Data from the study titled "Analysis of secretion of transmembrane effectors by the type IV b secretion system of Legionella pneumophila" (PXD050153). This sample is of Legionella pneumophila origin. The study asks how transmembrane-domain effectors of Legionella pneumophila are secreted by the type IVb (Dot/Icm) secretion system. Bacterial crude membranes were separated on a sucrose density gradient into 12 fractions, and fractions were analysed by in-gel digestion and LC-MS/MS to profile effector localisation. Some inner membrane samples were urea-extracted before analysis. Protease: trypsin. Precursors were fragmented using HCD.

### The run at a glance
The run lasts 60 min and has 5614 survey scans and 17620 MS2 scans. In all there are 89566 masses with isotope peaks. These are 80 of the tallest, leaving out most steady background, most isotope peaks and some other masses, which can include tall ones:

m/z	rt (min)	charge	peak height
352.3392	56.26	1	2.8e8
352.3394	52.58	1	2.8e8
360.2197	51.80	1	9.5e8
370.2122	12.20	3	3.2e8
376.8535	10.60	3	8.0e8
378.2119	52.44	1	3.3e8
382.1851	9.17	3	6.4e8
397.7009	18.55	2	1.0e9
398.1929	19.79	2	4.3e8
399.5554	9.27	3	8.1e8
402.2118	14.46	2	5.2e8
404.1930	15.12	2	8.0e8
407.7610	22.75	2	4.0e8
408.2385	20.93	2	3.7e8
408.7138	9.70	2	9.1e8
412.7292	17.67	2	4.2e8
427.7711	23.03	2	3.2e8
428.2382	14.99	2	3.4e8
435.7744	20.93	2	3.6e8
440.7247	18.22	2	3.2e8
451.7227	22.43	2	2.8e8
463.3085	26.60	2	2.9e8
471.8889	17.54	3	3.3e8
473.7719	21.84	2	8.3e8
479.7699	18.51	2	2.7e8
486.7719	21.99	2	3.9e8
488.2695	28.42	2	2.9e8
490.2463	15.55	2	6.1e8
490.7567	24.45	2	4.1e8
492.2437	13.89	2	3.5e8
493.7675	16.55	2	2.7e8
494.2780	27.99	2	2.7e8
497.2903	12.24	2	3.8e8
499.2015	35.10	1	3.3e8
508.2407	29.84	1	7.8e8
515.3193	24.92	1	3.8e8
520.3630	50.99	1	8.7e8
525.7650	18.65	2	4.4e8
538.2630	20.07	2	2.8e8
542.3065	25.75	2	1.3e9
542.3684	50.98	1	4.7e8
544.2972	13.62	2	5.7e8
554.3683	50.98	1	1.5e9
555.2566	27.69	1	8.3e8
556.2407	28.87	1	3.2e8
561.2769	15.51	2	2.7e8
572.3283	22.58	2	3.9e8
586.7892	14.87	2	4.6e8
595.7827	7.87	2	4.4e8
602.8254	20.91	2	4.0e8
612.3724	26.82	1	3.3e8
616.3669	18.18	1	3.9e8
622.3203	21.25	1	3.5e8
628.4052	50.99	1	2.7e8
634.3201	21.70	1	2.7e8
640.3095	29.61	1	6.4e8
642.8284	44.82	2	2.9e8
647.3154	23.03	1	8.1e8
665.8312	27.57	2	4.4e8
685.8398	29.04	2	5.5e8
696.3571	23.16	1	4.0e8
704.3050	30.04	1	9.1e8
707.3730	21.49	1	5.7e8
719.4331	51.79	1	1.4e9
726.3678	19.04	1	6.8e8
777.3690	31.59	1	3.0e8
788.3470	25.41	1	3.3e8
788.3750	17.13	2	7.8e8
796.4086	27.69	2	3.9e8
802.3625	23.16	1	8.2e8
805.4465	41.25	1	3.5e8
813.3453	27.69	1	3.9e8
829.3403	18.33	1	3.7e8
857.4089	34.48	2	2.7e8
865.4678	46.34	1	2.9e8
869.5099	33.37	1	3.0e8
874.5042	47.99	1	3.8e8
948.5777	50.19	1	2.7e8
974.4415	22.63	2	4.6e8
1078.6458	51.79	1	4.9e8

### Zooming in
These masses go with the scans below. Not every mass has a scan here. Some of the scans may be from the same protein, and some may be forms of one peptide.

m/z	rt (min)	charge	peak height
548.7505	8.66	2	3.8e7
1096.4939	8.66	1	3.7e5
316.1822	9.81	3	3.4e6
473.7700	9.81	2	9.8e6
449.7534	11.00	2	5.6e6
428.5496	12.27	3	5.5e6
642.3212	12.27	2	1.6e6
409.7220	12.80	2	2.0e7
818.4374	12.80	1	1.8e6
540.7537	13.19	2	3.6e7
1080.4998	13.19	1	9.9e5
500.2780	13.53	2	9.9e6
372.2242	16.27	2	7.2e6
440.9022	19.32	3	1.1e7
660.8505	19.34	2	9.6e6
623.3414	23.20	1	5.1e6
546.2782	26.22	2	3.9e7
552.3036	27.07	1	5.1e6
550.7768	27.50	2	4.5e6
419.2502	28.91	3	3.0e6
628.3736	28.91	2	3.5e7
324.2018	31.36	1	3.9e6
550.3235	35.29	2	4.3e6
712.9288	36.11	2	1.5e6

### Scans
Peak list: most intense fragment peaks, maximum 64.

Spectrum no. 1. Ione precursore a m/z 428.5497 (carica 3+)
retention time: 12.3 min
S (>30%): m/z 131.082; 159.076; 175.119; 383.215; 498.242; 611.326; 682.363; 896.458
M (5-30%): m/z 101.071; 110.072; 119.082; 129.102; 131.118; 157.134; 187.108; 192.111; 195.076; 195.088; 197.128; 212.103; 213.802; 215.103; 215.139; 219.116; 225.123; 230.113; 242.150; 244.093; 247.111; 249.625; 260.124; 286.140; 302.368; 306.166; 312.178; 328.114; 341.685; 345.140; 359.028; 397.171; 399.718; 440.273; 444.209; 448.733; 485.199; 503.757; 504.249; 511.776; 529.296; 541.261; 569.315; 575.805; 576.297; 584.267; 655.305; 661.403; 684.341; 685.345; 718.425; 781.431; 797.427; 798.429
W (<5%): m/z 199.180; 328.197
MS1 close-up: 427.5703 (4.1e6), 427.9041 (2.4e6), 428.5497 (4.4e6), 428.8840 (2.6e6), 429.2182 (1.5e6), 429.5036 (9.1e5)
Sequence: SATQDVAIDAHR
ID confidence: almost certain
Source protein: Beta lactamase induction signal transducer AmpG (ampG, Q5ZXD9)
Identified fragments: imm(Q) at 101.071, imm(H) at 110.072, a2+ at 131.082, b2+ at 159.076, y1+ at 175.119, DV-CO internal at 187.108, y3++ at 192.111, TQ-H2O internal at 212.103, DV internal at 215.103, TQ internal at 230.113, QD internal at 244.093, y4++ at 249.625, b3+ at 260.124, DVA internal at 286.140, y5++ at 306.166, y2+ at 312.178, y6++ at 341.685, TQD internal at 345.140, y3+ at 383.215, TQDV internal at 444.209, y8++ at 448.733, b5-H2O+ at 485.199, y4+ at 498.242, y9-H2O++ at 503.757, y9-NH3++ at 504.249, b6-H2O+ at 584.267, y5+ at 611.326, b7-H2O+ at 655.305, y6+ at 682.363, y7+ at 781.431, y8+ at 896.458

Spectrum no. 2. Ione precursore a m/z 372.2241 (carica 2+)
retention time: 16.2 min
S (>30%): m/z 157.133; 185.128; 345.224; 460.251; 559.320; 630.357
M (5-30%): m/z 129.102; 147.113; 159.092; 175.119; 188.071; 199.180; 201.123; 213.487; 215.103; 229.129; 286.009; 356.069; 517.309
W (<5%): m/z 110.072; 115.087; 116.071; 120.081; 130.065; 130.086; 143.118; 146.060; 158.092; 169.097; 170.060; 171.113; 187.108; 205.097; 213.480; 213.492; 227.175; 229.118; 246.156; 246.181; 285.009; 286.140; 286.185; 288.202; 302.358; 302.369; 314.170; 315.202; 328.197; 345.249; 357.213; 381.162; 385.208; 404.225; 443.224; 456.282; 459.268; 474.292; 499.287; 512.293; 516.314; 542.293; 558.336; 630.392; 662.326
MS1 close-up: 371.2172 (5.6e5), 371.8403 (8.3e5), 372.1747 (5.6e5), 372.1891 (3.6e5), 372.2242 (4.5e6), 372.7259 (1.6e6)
Sequence: LAVDVAR
ID confidence: almost certain
Source protein: BON domain-containing protein (O6C86_11120, A0AAN5T4S9)
Identified fragments: AV-CO internal at 143.118, a2+ at 157.133, y1-NH3+ at 158.092, AV internal at 171.113, y1+ at 175.119, b2+ at 185.128, VD-CO internal at 187.108, VD internal at 215.103, y2-NH3+ at 229.129, y2+ at 246.156, AVD internal at 286.140, VDV internal at 314.170, y3-NH3+ at 328.197, y3+ at 345.224, AVDV internal at 385.208, y4-NH3+ at 443.224, y4+ at 460.251, y5-NH3+ at 542.293, y5+ at 559.320, y6+ at 630.357

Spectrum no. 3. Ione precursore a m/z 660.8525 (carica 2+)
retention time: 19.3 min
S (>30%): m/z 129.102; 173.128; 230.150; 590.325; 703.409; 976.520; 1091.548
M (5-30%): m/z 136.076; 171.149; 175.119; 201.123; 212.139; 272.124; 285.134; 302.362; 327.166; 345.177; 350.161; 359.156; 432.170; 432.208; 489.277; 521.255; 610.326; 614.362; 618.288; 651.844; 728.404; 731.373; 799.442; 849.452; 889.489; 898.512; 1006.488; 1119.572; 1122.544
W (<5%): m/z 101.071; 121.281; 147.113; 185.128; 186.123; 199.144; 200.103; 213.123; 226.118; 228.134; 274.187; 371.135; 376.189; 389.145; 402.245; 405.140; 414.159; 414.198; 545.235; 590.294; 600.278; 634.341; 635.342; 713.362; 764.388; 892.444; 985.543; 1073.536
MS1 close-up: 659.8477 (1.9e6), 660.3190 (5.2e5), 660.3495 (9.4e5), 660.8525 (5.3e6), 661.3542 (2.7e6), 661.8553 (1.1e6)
Sequence: TKDSWITSQVR
ID confidence: almost certain
Source protein: BON domain-containing protein (O6C86_11120, A0AAN5T4S9)
Identified fragments: imm(Q) at 101.071, y1+ at 175.119, b2-H2O+ at 212.139, b2-NH3+ at 213.123, QV internal at 228.134, b2+ at 230.150, y2+ at 274.187, b3-H2O+ at 327.166, b3+ at 345.177, DSW-H2O internal at 371.135, DSW internal at 389.145, y3+ at 402.245, b4-H2O+ at 414.198, b4+ at 432.208, y4+ at 489.277, a5+ at 590.294, y5+ at 590.325, b5-H2O+ at 600.278, y10++ at 610.326, b5+ at 618.288, parent-H2O++ at 651.844, y6+ at 703.409, b6-H2O+ at 713.362, b6+ at 731.373, y7+ at 889.489, y8+ at 976.520, y9-H2O+ at 1073.536, y9+ at 1091.548

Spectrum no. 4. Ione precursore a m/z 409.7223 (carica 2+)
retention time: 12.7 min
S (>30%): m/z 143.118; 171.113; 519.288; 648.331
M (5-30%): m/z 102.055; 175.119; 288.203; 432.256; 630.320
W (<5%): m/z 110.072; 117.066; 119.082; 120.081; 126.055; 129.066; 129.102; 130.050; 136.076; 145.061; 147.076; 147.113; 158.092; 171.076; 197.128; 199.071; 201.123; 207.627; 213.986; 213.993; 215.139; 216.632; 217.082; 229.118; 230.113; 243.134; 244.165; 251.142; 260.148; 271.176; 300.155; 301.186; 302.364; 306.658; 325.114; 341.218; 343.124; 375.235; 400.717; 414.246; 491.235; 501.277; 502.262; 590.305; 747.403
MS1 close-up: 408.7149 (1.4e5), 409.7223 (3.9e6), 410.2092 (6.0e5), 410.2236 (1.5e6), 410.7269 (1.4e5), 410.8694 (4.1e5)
Sequence: GLESGSIR
ID confidence: almost certain
Source protein: BON domain-containing protein (O6C86_11120, A0AAN5T4S9)
Identified fragments: imm(E) at 102.055, SG-CO internal at 117.066, a2+ at 143.118, SG internal at 145.061, y1-NH3+ at 158.092, b2+ at 171.113, y1+ at 175.119, ES-H2O internal at 199.071, SI internal at 201.123, y4-H2O++ at 207.627, LE-CO internal at 215.139, y4++ at 216.632, ES internal at 217.082, LE internal at 243.134, y5-H2O++ at 251.142, y5++ at 260.148, y2-NH3+ at 271.176, y2+ at 288.203, b3+ at 300.155, y3+ at 375.235, parent-H2O++ at 400.717, y4-H2O+ at 414.246, y4+ at 432.256, y5-H2O+ at 501.277, y5-NH3+ at 502.262, y5+ at 519.288, y6-H2O+ at 630.320, y6+ at 648.331

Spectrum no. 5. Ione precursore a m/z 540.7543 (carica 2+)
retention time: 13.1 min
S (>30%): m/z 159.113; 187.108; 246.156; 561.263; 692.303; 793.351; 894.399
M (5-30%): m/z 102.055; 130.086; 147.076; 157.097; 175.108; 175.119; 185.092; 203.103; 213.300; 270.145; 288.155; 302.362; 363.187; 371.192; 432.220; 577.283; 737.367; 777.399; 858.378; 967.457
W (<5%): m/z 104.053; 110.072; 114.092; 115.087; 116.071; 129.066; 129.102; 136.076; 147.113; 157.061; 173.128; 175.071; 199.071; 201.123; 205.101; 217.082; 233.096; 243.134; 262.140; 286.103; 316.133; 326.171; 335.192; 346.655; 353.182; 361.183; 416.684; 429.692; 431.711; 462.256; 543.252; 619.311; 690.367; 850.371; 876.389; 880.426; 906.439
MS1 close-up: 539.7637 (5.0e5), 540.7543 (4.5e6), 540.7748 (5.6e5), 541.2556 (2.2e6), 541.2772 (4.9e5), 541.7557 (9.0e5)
Sequence: SVTTMEADAR
ID confidence: almost certain
Source protein: BON domain-containing protein (O6C86_11120, A0AAN5T4S9)
Identified fragments: imm(E) at 102.055, imm(M) at 104.053, a2+ at 159.113, VT-CO internal at 173.128, TT-CO internal at 175.108, y1+ at 175.119, TT-H2O internal at 185.092, b2+ at 187.108, VT internal at 201.123, TT internal at 203.103, TM-CO internal at 205.101, TM internal at 233.096, y2+ at 246.156, b3-H2O+ at 270.145, b3+ at 288.155, y6++ at 346.655, y3+ at 361.183, b4-H2O+ at 371.192, y4+ at 432.220, y5-H2O+ at 543.252, y5+ at 561.263, y6+ at 692.303, y7+ at 793.351, y8-H2O+ at 876.389, y8+ at 894.399

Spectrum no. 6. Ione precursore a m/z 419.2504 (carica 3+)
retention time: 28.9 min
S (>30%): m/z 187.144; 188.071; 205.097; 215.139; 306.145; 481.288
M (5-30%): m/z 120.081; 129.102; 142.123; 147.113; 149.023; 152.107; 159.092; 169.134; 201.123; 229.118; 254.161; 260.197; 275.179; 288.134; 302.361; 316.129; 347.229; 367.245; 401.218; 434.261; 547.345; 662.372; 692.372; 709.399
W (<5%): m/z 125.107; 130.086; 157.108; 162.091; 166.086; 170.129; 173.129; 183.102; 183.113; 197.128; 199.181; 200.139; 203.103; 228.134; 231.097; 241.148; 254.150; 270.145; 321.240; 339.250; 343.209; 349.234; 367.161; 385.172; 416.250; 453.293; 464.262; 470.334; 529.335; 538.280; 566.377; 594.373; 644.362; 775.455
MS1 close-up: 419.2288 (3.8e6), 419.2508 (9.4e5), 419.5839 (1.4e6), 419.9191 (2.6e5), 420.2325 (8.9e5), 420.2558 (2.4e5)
Sequence: RPINLDLSSLK
ID confidence: almost certain
Source protein: Succinate dehydrogenase cytochrome b556 subunit (sdhC, Q5ZY45)
Identified fragments: y1-H2O+ at 129.102, y1-NH3+ at 130.086, y1+ at 147.113, b4++ at 241.148, b2+ at 254.161, y2+ at 260.197, a3+ at 339.250, y3+ at 347.229, b3-H2O+ at 349.234, b3+ at 367.245, y4-H2O+ at 416.250, y4+ at 434.261, a4+ at 453.293, b4-NH3+ at 464.262, b4+ at 481.288, y5-H2O+ at 529.335, y5+ at 547.345, a5+ at 566.377, b5+ at 594.373, y6-H2O+ at 644.362, y6+ at 662.372, b6-NH3+ at 692.372, b6+ at 709.399, y7+ at 775.455

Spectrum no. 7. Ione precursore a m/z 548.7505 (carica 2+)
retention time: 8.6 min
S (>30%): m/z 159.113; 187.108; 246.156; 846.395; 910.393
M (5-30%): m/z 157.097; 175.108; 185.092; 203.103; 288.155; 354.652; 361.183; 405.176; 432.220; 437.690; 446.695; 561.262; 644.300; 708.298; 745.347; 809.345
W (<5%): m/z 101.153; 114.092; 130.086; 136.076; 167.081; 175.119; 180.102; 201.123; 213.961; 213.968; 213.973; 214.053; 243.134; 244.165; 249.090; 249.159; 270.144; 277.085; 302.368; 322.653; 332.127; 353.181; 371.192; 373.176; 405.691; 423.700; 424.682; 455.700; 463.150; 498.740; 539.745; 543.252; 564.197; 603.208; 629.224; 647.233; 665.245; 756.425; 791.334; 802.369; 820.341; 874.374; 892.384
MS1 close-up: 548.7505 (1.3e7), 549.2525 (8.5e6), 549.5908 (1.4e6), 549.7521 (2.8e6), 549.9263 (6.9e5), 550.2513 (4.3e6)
Against scan 5, this peptide measures about 15.99 Da heavier. Recurring here: scan 5's b2+, b3+, y1+, y2+, y3+, y4+ and y5+. Shifted by that mass, divided by the ion's charge: that scan's y6+ to 708.298, y6++ to 354.652, y7+ to 809.345, y8+ to 910.393.
Sequence: SVTTM[+15.9949]EADAR
ID confidence: almost certain
Source protein: BON domain-containing protein (O6C86_11120, A0AAN5T4S9)
Identified fragments: a2+ at 159.113, TT-CO internal at 175.108, y1+ at 175.119, TT-H2O internal at 185.092, b2+ at 187.108, VT internal at 201.123, TT internal at 203.103, y2+ at 246.156, TM[+15.9949] internal at 249.090, b3-H2O+ at 270.144, M[+15.9949]E internal at 277.085, b3+ at 288.155, y6-CH4SO++ at 322.653, y6++ at 354.652, y3+ at 361.183, b4-H2O+ at 371.192, y7-CH4SO++ at 373.176, y7++ at 405.176, y8-CH4SO++ at 423.700, y4+ at 432.220, y8-H2O++ at 446.695, y8++ at 455.700, M[+15.9949]EAD internal at 463.150, parent-H2O++ at 539.745, y5-H2O+ at 543.252, y5+ at 561.262, y6-CH4SO+ at 644.300, y6+ at 708.298, y7-CH4SO+ at 745.347, y7-H2O+ at 791.334, y7+ at 809.345, y8-CH4SO+ at 846.395, y8-H2O+ at 892.384, y8+ at 910.393

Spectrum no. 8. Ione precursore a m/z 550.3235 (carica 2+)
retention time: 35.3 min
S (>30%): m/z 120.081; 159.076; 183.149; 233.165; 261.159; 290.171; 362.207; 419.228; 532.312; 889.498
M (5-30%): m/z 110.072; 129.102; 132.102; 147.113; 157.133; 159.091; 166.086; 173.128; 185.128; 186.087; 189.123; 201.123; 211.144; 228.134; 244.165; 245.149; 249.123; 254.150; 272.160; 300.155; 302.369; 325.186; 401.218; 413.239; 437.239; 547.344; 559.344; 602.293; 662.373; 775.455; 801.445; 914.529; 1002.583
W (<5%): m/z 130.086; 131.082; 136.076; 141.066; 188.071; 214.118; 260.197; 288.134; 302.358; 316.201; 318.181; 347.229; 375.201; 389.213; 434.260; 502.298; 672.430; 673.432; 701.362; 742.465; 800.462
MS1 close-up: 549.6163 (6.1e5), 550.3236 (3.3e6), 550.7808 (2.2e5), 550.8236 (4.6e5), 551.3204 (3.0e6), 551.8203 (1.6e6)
Relative to scan 6, this peptide measures about 156.10 Da lighter. Shared peaks include scan 6's y1+, y2+, y3+, y4+, y5+, y6+ and y7+. Moved by the same mass: scan 6's b3+ to 211.144 (b2+ here), b4+ to 325.186 (b3+ here).
Sequence: PINLDLSSLK
ID confidence: almost certain
Source protein: Succinate dehydrogenase cytochrome b556 subunit (sdhC, Q5ZY45)
Identified fragments: y1-H2O+ at 129.102, y1-NH3+ at 130.086, y1+ at 147.113, a2+ at 183.149, b2+ at 211.144, y2+ at 260.197, b3+ at 325.186, y3+ at 347.229, y4+ at 434.260, y5+ at 547.344, y6+ at 662.373, y7+ at 775.455, y8+ at 889.498, y9+ at 1002.583

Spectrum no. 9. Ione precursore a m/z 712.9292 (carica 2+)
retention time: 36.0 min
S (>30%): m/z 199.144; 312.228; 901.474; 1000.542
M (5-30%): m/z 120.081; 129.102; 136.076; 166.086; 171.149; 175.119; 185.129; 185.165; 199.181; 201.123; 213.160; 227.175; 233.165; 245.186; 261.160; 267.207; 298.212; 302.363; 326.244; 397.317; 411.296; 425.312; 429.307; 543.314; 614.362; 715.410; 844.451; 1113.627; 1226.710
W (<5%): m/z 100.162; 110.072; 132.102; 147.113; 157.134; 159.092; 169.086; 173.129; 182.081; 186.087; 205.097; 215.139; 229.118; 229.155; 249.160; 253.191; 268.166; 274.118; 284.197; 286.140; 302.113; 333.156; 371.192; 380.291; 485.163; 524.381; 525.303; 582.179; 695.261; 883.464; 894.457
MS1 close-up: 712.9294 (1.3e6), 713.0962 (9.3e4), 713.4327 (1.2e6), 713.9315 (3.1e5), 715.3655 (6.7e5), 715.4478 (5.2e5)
Sequence: VVLLVGQ[+0.9840]TPAASLR
ID confidence: almost certain
Source protein: BON domain-containing protein (O6C86_11120, A0AAN5T4S9)
Identified fragments: a2+ at 171.149, SL-CO internal at 173.129, y1+ at 175.119, VL-CO internal at 185.165, b2+ at 199.144, LL-CO internal at 199.181, SL internal at 201.123, VL internal at 213.160, LL internal at 227.175, VGQ[+0.9840] internal at 286.140, b3+ at 312.228, VLL internal at 326.244, a4+ at 397.317, b4+ at 425.312, b5+ at 524.381, y6+ at 614.362, y7+ at 715.410, y8+ at 844.451, y9-H2O+ at 883.464, y9+ at 901.474, y10+ at 1000.542, y11+ at 1113.627, y12+ at 1226.710

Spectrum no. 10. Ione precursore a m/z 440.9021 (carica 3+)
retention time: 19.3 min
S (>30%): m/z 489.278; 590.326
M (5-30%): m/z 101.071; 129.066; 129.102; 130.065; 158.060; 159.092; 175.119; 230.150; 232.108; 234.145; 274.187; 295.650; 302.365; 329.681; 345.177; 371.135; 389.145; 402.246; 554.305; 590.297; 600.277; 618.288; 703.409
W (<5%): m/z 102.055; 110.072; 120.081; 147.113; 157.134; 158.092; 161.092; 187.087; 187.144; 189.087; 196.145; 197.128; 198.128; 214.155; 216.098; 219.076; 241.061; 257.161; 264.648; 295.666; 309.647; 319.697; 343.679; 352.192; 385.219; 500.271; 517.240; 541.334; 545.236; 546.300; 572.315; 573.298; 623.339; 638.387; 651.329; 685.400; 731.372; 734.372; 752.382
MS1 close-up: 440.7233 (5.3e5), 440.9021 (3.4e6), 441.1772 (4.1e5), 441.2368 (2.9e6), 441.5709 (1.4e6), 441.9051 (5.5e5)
The same neutral mass as scan 3, at another charge and at about the same time. The peaks in common include that scan's b5+, b6+, y1+, y2+, y3+, y4+, y5+ and y6+.
Sequence: TKDSWITSQVR
ID confidence: almost certain
Source protein: BON domain-containing protein (O6C86_11120, A0AAN5T4S9)
Identified fragments: imm(Q) at 101.071, y1-NH3+ at 158.092, imm(W) at 159.092, TS-CO internal at 161.092, y1+ at 175.119, TS internal at 189.087, SQ internal at 216.098, b2+ at 230.150, y2-NH3+ at 257.161, y2+ at 274.187, y5++ at 295.666, b5++ at 309.647, b3+ at 345.177, DSW-H2O internal at 371.135, y3-NH3+ at 385.219, DSW internal at 389.145, y3+ at 402.246, y4+ at 489.278, KDSW internal at 517.240, y5-H2O+ at 572.315, y5-NH3+ at 573.298, a5+ at 590.297, y5+ at 590.326, b5-H2O+ at 600.277, b5+ at 618.288, y6-H2O+ at 685.400, y6+ at 703.409, b6+ at 731.372

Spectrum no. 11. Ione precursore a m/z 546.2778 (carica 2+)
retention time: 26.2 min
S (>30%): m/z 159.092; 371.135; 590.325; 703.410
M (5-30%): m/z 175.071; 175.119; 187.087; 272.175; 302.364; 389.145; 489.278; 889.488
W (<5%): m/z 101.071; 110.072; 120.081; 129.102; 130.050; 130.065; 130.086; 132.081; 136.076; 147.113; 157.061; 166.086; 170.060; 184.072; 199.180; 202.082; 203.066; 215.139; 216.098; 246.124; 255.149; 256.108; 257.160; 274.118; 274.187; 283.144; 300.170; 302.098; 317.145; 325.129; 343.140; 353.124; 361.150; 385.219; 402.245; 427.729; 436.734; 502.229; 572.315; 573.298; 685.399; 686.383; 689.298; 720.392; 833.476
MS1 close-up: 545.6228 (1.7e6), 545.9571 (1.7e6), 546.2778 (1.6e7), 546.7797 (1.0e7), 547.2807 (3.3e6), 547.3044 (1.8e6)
Against scan 10, this peptide measures about 229.14 Da lighter. Shared peaks include scan 10's y1+, y2+, y3+, y4+, y5+ and y6+. Shifted by that mass: scan 10's b5+ to 389.145 (b3+ here), b6+ to 502.229 (b4+ here).
Sequence: DSWITSQVR
ID confidence: almost certain
Source protein: BON domain-containing protein (O6C86_11120, A0AAN5T4S9)
Identified fragments: imm(Q) at 101.071, imm(W) at 159.092, a2+ at 175.071, y1+ at 175.119, b2+ at 203.066, IT internal at 215.139, SQ internal at 216.098, SW-CO internal at 246.124, SW-H2O internal at 256.108, y2-NH3+ at 257.160, WI-CO internal at 272.175, SW internal at 274.118, y2+ at 274.187, WI internal at 300.170, TSQ internal at 317.145, a3+ at 361.150, b3-H2O+ at 371.135, y3-NH3+ at 385.219, b3+ at 389.145, y3+ at 402.245, y7-NH3++ at 436.734, y4+ at 489.278, b4+ at 502.229, y5-H2O+ at 572.315, y5-NH3+ at 573.298, y5+ at 590.325, y6-H2O+ at 685.399, y6-NH3+ at 686.383, y6+ at 703.410, y7+ at 889.488

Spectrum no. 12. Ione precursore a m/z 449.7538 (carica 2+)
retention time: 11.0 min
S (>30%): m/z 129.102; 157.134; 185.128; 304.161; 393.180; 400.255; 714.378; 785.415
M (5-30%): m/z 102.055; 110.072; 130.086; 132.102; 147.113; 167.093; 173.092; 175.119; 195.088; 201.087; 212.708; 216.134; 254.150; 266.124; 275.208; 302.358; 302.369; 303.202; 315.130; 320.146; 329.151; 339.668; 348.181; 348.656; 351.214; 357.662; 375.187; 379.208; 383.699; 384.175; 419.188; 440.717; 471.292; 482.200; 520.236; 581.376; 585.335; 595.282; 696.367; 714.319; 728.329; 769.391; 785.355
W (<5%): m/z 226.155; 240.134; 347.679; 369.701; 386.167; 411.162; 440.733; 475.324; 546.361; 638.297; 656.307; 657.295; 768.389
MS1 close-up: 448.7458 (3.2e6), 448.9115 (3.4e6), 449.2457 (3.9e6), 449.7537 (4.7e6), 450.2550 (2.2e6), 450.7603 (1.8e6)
Sequence: IAQ[+0.9840]NAPGVK
ID confidence: almost certain
Source protein: BON domain-containing protein (O6C86_11120, A0AAN5T4S9)
Identified fragments: y1-H2O+ at 129.102, y1-NH3+ at 130.086, y1+ at 147.113, a2+ at 157.134, AQ[+0.9840]-CO internal at 173.092, b2+ at 185.128, AQ[+0.9840] internal at 201.087, PGV internal at 254.150, y3+ at 303.202, AQ[+0.9840]N internal at 315.130, AQ[+0.9840]NA internal at 386.167, y4+ at 400.255, y5+ at 471.292, y6+ at 585.335, y7+ at 714.378, y8-NH3+ at 768.389, y8+ at 785.415

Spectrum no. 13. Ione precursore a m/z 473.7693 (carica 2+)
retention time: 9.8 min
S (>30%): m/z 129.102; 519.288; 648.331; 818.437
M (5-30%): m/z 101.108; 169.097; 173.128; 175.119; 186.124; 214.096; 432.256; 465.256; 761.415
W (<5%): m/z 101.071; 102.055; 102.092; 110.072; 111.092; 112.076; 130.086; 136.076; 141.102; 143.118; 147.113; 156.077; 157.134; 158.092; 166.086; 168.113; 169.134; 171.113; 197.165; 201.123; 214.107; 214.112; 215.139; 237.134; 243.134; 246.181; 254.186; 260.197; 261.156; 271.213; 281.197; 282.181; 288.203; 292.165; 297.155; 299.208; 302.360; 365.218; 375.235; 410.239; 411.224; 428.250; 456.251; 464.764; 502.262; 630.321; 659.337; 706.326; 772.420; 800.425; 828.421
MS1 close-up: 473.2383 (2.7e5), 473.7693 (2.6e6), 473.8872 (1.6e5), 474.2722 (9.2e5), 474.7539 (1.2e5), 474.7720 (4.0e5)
Relative to scan 4, the neutral mass is about 128.09 Da heavier. Recurring here: that scan's y1+, y2+, y3+, y4+, y5+ and y6+. Moved by the same mass: scan 4's b2+ to 299.208 (b3+ here), b3+ to 428.250 (b4+ here).
Sequence: KGLESGSIR
ID confidence: almost certain
Source protein: BON domain-containing protein (O6C86_11120, A0AAN5T4S9)
Identified fragments: a1+ at 101.108, imm(E) at 102.055, GL-CO internal at 143.118, y1-NH3+ at 158.092, b2-H2O+ at 168.113, b2-NH3+ at 169.097, GL internal at 171.113, SI-CO internal at 173.128, y1+ at 175.119, b2+ at 186.124, SI internal at 201.123, LE-CO internal at 215.139, LE internal at 243.134, a3+ at 271.213, b3-H2O+ at 281.197, b3-NH3+ at 282.181, y2+ at 288.203, b3+ at 299.208, y3+ at 375.235, b4-H2O+ at 410.239, b4-NH3+ at 411.224, b4+ at 428.250, y4+ at 432.256, parent-H2O++ at 464.764, parent-NH3++ at 465.256, y5-NH3+ at 502.262, y5+ at 519.288, y6-H2O+ at 630.321, y6+ at 648.331, b7+ at 659.337, y7+ at 761.415, b8+ at 772.420, y8-H2O+ at 800.425, y8+ at 818.437

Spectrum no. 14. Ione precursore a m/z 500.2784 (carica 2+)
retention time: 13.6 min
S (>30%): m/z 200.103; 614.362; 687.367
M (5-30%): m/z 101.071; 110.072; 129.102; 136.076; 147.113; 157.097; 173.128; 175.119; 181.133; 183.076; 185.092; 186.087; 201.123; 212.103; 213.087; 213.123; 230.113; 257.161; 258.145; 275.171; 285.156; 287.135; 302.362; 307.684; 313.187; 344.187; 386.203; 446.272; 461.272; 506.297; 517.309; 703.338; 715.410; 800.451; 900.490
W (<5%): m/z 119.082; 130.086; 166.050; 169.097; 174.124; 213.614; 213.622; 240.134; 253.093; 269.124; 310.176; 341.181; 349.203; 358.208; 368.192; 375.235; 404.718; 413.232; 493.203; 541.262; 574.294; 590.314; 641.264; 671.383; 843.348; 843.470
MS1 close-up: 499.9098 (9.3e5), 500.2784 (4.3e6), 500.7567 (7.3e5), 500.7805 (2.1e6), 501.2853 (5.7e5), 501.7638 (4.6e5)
Against scan 9, this peptide measures about 425.30 Da lighter. Recurring here: that scan's y1+, y6+ and y7+.
Sequence: VGQTPAASLR
ID confidence: highly likely
Source protein: BON domain-containing protein (O6C86_11120, A0AAN5T4S9)
Identified fragments: imm(Q) at 101.071, a2+ at 129.102, b2+ at 157.097, y1+ at 175.119, AAS-H2O internal at 212.103, AAS internal at 230.113, PAA internal at 240.134, a3+ at 257.161, GQT-H2O internal at 269.124, b3+ at 285.156, GQT internal at 287.135, y6++ at 307.684, TPAA internal at 341.181, y7-H2O++ at 349.203, y7++ at 358.208, b4-H2O+ at 368.192, y3+ at 375.235, b4+ at 386.203, y8-H2O++ at 413.232, y4+ at 446.272, y5+ at 517.309, y6+ at 614.362, y7+ at 715.410, y8+ at 843.470, y9+ at 900.490

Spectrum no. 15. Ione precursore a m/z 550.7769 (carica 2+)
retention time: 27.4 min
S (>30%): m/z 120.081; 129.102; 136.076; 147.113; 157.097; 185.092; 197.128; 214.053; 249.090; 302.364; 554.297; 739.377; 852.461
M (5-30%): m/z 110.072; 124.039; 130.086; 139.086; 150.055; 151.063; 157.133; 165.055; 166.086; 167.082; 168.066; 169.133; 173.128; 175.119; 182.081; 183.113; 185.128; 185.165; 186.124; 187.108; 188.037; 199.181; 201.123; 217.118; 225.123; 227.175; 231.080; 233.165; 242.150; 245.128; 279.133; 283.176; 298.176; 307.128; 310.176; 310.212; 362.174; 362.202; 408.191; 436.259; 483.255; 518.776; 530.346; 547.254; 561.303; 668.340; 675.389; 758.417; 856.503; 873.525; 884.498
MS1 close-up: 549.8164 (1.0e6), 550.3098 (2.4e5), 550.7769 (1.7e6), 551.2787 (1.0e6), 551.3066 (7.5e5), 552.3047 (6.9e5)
Sequence: TM[+15.9949]LANPFYK
ID confidence: almost certain
Source protein: Succinate dehydrogenase cytochrome b556 subunit (sdhC, Q5ZY45)
Identified fragments: imm(F) at 120.081, y1-H2O+ at 129.102, y1-NH3+ at 130.086, imm(Y) at 136.076, y1+ at 147.113, b2-CH4SO+ at 185.092, b2-H2O+ at 231.080, b2+ at 249.090, b3-CH4SO+ at 298.176, y2+ at 310.176, b3+ at 362.174, PFY internal at 408.191, b5-CH4SO+ at 483.255, parent-CH4SO++ at 518.776, b5+ at 547.254, y4+ at 554.297, y5+ at 668.340, y6+ at 739.377, y7+ at 852.461

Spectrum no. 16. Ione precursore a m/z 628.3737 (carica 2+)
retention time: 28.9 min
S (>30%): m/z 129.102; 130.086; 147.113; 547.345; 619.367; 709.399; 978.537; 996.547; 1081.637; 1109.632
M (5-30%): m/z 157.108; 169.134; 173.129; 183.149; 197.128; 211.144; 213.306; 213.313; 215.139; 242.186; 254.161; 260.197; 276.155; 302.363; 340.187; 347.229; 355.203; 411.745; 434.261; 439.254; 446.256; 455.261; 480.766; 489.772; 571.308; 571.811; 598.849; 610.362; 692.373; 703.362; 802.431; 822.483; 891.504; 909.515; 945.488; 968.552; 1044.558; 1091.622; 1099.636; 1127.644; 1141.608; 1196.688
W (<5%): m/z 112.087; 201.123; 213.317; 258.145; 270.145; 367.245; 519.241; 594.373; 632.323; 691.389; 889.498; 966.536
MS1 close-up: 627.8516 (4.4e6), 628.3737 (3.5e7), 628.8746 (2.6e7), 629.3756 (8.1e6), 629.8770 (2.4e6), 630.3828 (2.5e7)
The same neutral mass as scan 6, at another charge and at about the same time. The peaks in common include that scan's b3+, b5+, b6+, y1+, y2+, y3+, y4+ and y5+.
Sequence: RPINLDLSSLK
ID confidence: almost certain
Source protein: Succinate dehydrogenase cytochrome b556 subunit (sdhC, Q5ZY45)
Identified fragments: imm(R-NH3) at 112.087, y1-H2O+ at 129.102, y1-NH3+ at 130.086, y1+ at 147.113, LS-CO internal at 173.129, PI-CO internal at 183.149, LS internal at 201.123, PI internal at 211.144, y2-H2O+ at 242.186, b2+ at 254.161, y2+ at 260.197, y3+ at 347.229, b6++ at 355.203, b3+ at 367.245, b7++ at 411.745, y4+ at 434.261, b8-H2O++ at 446.256, b8++ at 455.261, b9-H2O++ at 489.772, y5+ at 547.345, b5+ at 594.373, parent-H2O++ at 619.367, b6-H2O+ at 691.389, b6-NH3+ at 692.373, b6+ at 709.399, b7+ at 822.483, y8+ at 889.498, b8-H2O+ at 891.504, b8+ at 909.515, a9+ at 968.552, b9-H2O+ at 978.537, b9+ at 996.547, a10+ at 1081.637, b10-H2O+ at 1091.622, y10+ at 1099.636, b10+ at 1109.632

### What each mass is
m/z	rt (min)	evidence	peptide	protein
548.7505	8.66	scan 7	SVTTM[+15.9949]EADAR	BON domain-containing protein (A0AAN5T4S9)
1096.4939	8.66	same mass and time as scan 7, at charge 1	SVTTM[+15.9949]EADAR	BON domain-containing protein (A0AAN5T4S9)
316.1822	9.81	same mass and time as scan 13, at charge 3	KGLESGSIR	BON domain-containing protein (A0AAN5T4S9)
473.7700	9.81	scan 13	KGLESGSIR	BON domain-containing protein (A0AAN5T4S9)
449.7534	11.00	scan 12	IAQ[+0.9840]NAPGVK	BON domain-containing protein (A0AAN5T4S9)
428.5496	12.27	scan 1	SATQDVAIDAHR	ampG
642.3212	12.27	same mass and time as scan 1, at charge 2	SATQDVAIDAHR	ampG
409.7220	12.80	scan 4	GLESGSIR	BON domain-containing protein (A0AAN5T4S9)
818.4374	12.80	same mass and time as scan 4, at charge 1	GLESGSIR	BON domain-containing protein (A0AAN5T4S9)
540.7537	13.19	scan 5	SVTTMEADAR	BON domain-containing protein (A0AAN5T4S9)
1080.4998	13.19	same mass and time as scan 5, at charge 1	SVTTMEADAR	BON domain-containing protein (A0AAN5T4S9)
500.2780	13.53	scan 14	VGQTPAASLR	BON domain-containing protein (A0AAN5T4S9)
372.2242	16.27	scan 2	LAVDVAR	BON domain-containing protein (A0AAN5T4S9)
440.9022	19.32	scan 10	TKDSWITSQVR	BON domain-containing protein (A0AAN5T4S9)
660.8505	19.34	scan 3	TKDSWITSQVR	BON domain-containing protein (A0AAN5T4S9)
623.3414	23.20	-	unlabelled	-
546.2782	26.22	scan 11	DSWITSQVR	BON domain-containing protein (A0AAN5T4S9)
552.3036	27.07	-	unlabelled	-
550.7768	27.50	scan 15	TM[+15.9949]LANPFYK	sdhC
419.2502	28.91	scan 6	RPINLDLSSLK	sdhC
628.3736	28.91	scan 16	RPINLDLSSLK	sdhC
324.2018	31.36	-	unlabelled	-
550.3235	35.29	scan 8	PINLDLSSLK	sdhC
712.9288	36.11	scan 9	VVLLVGQ[+0.9840]TPAASLR	BON domain-containing protein (A0AAN5T4S9)

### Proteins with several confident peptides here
- Scans 2, 3, 4, 5, 7, 9, 10, 11, 12, 13 and 14: 9 peptides of BON domain-containing protein (O6C86_11120, A0AAN5T4S9). These scans cover residues 40-49, 77-90, 96-104, 122-132, 139-147 and 168-174 of its 190 residues.
- Scans 6, 8, 15 and 16: 3 peptides of Succinate dehydrogenase cytochrome b556 subunit (sdhC, Q5ZY45). These scans cover residues 11-21 and 65-73 of its 130 residues.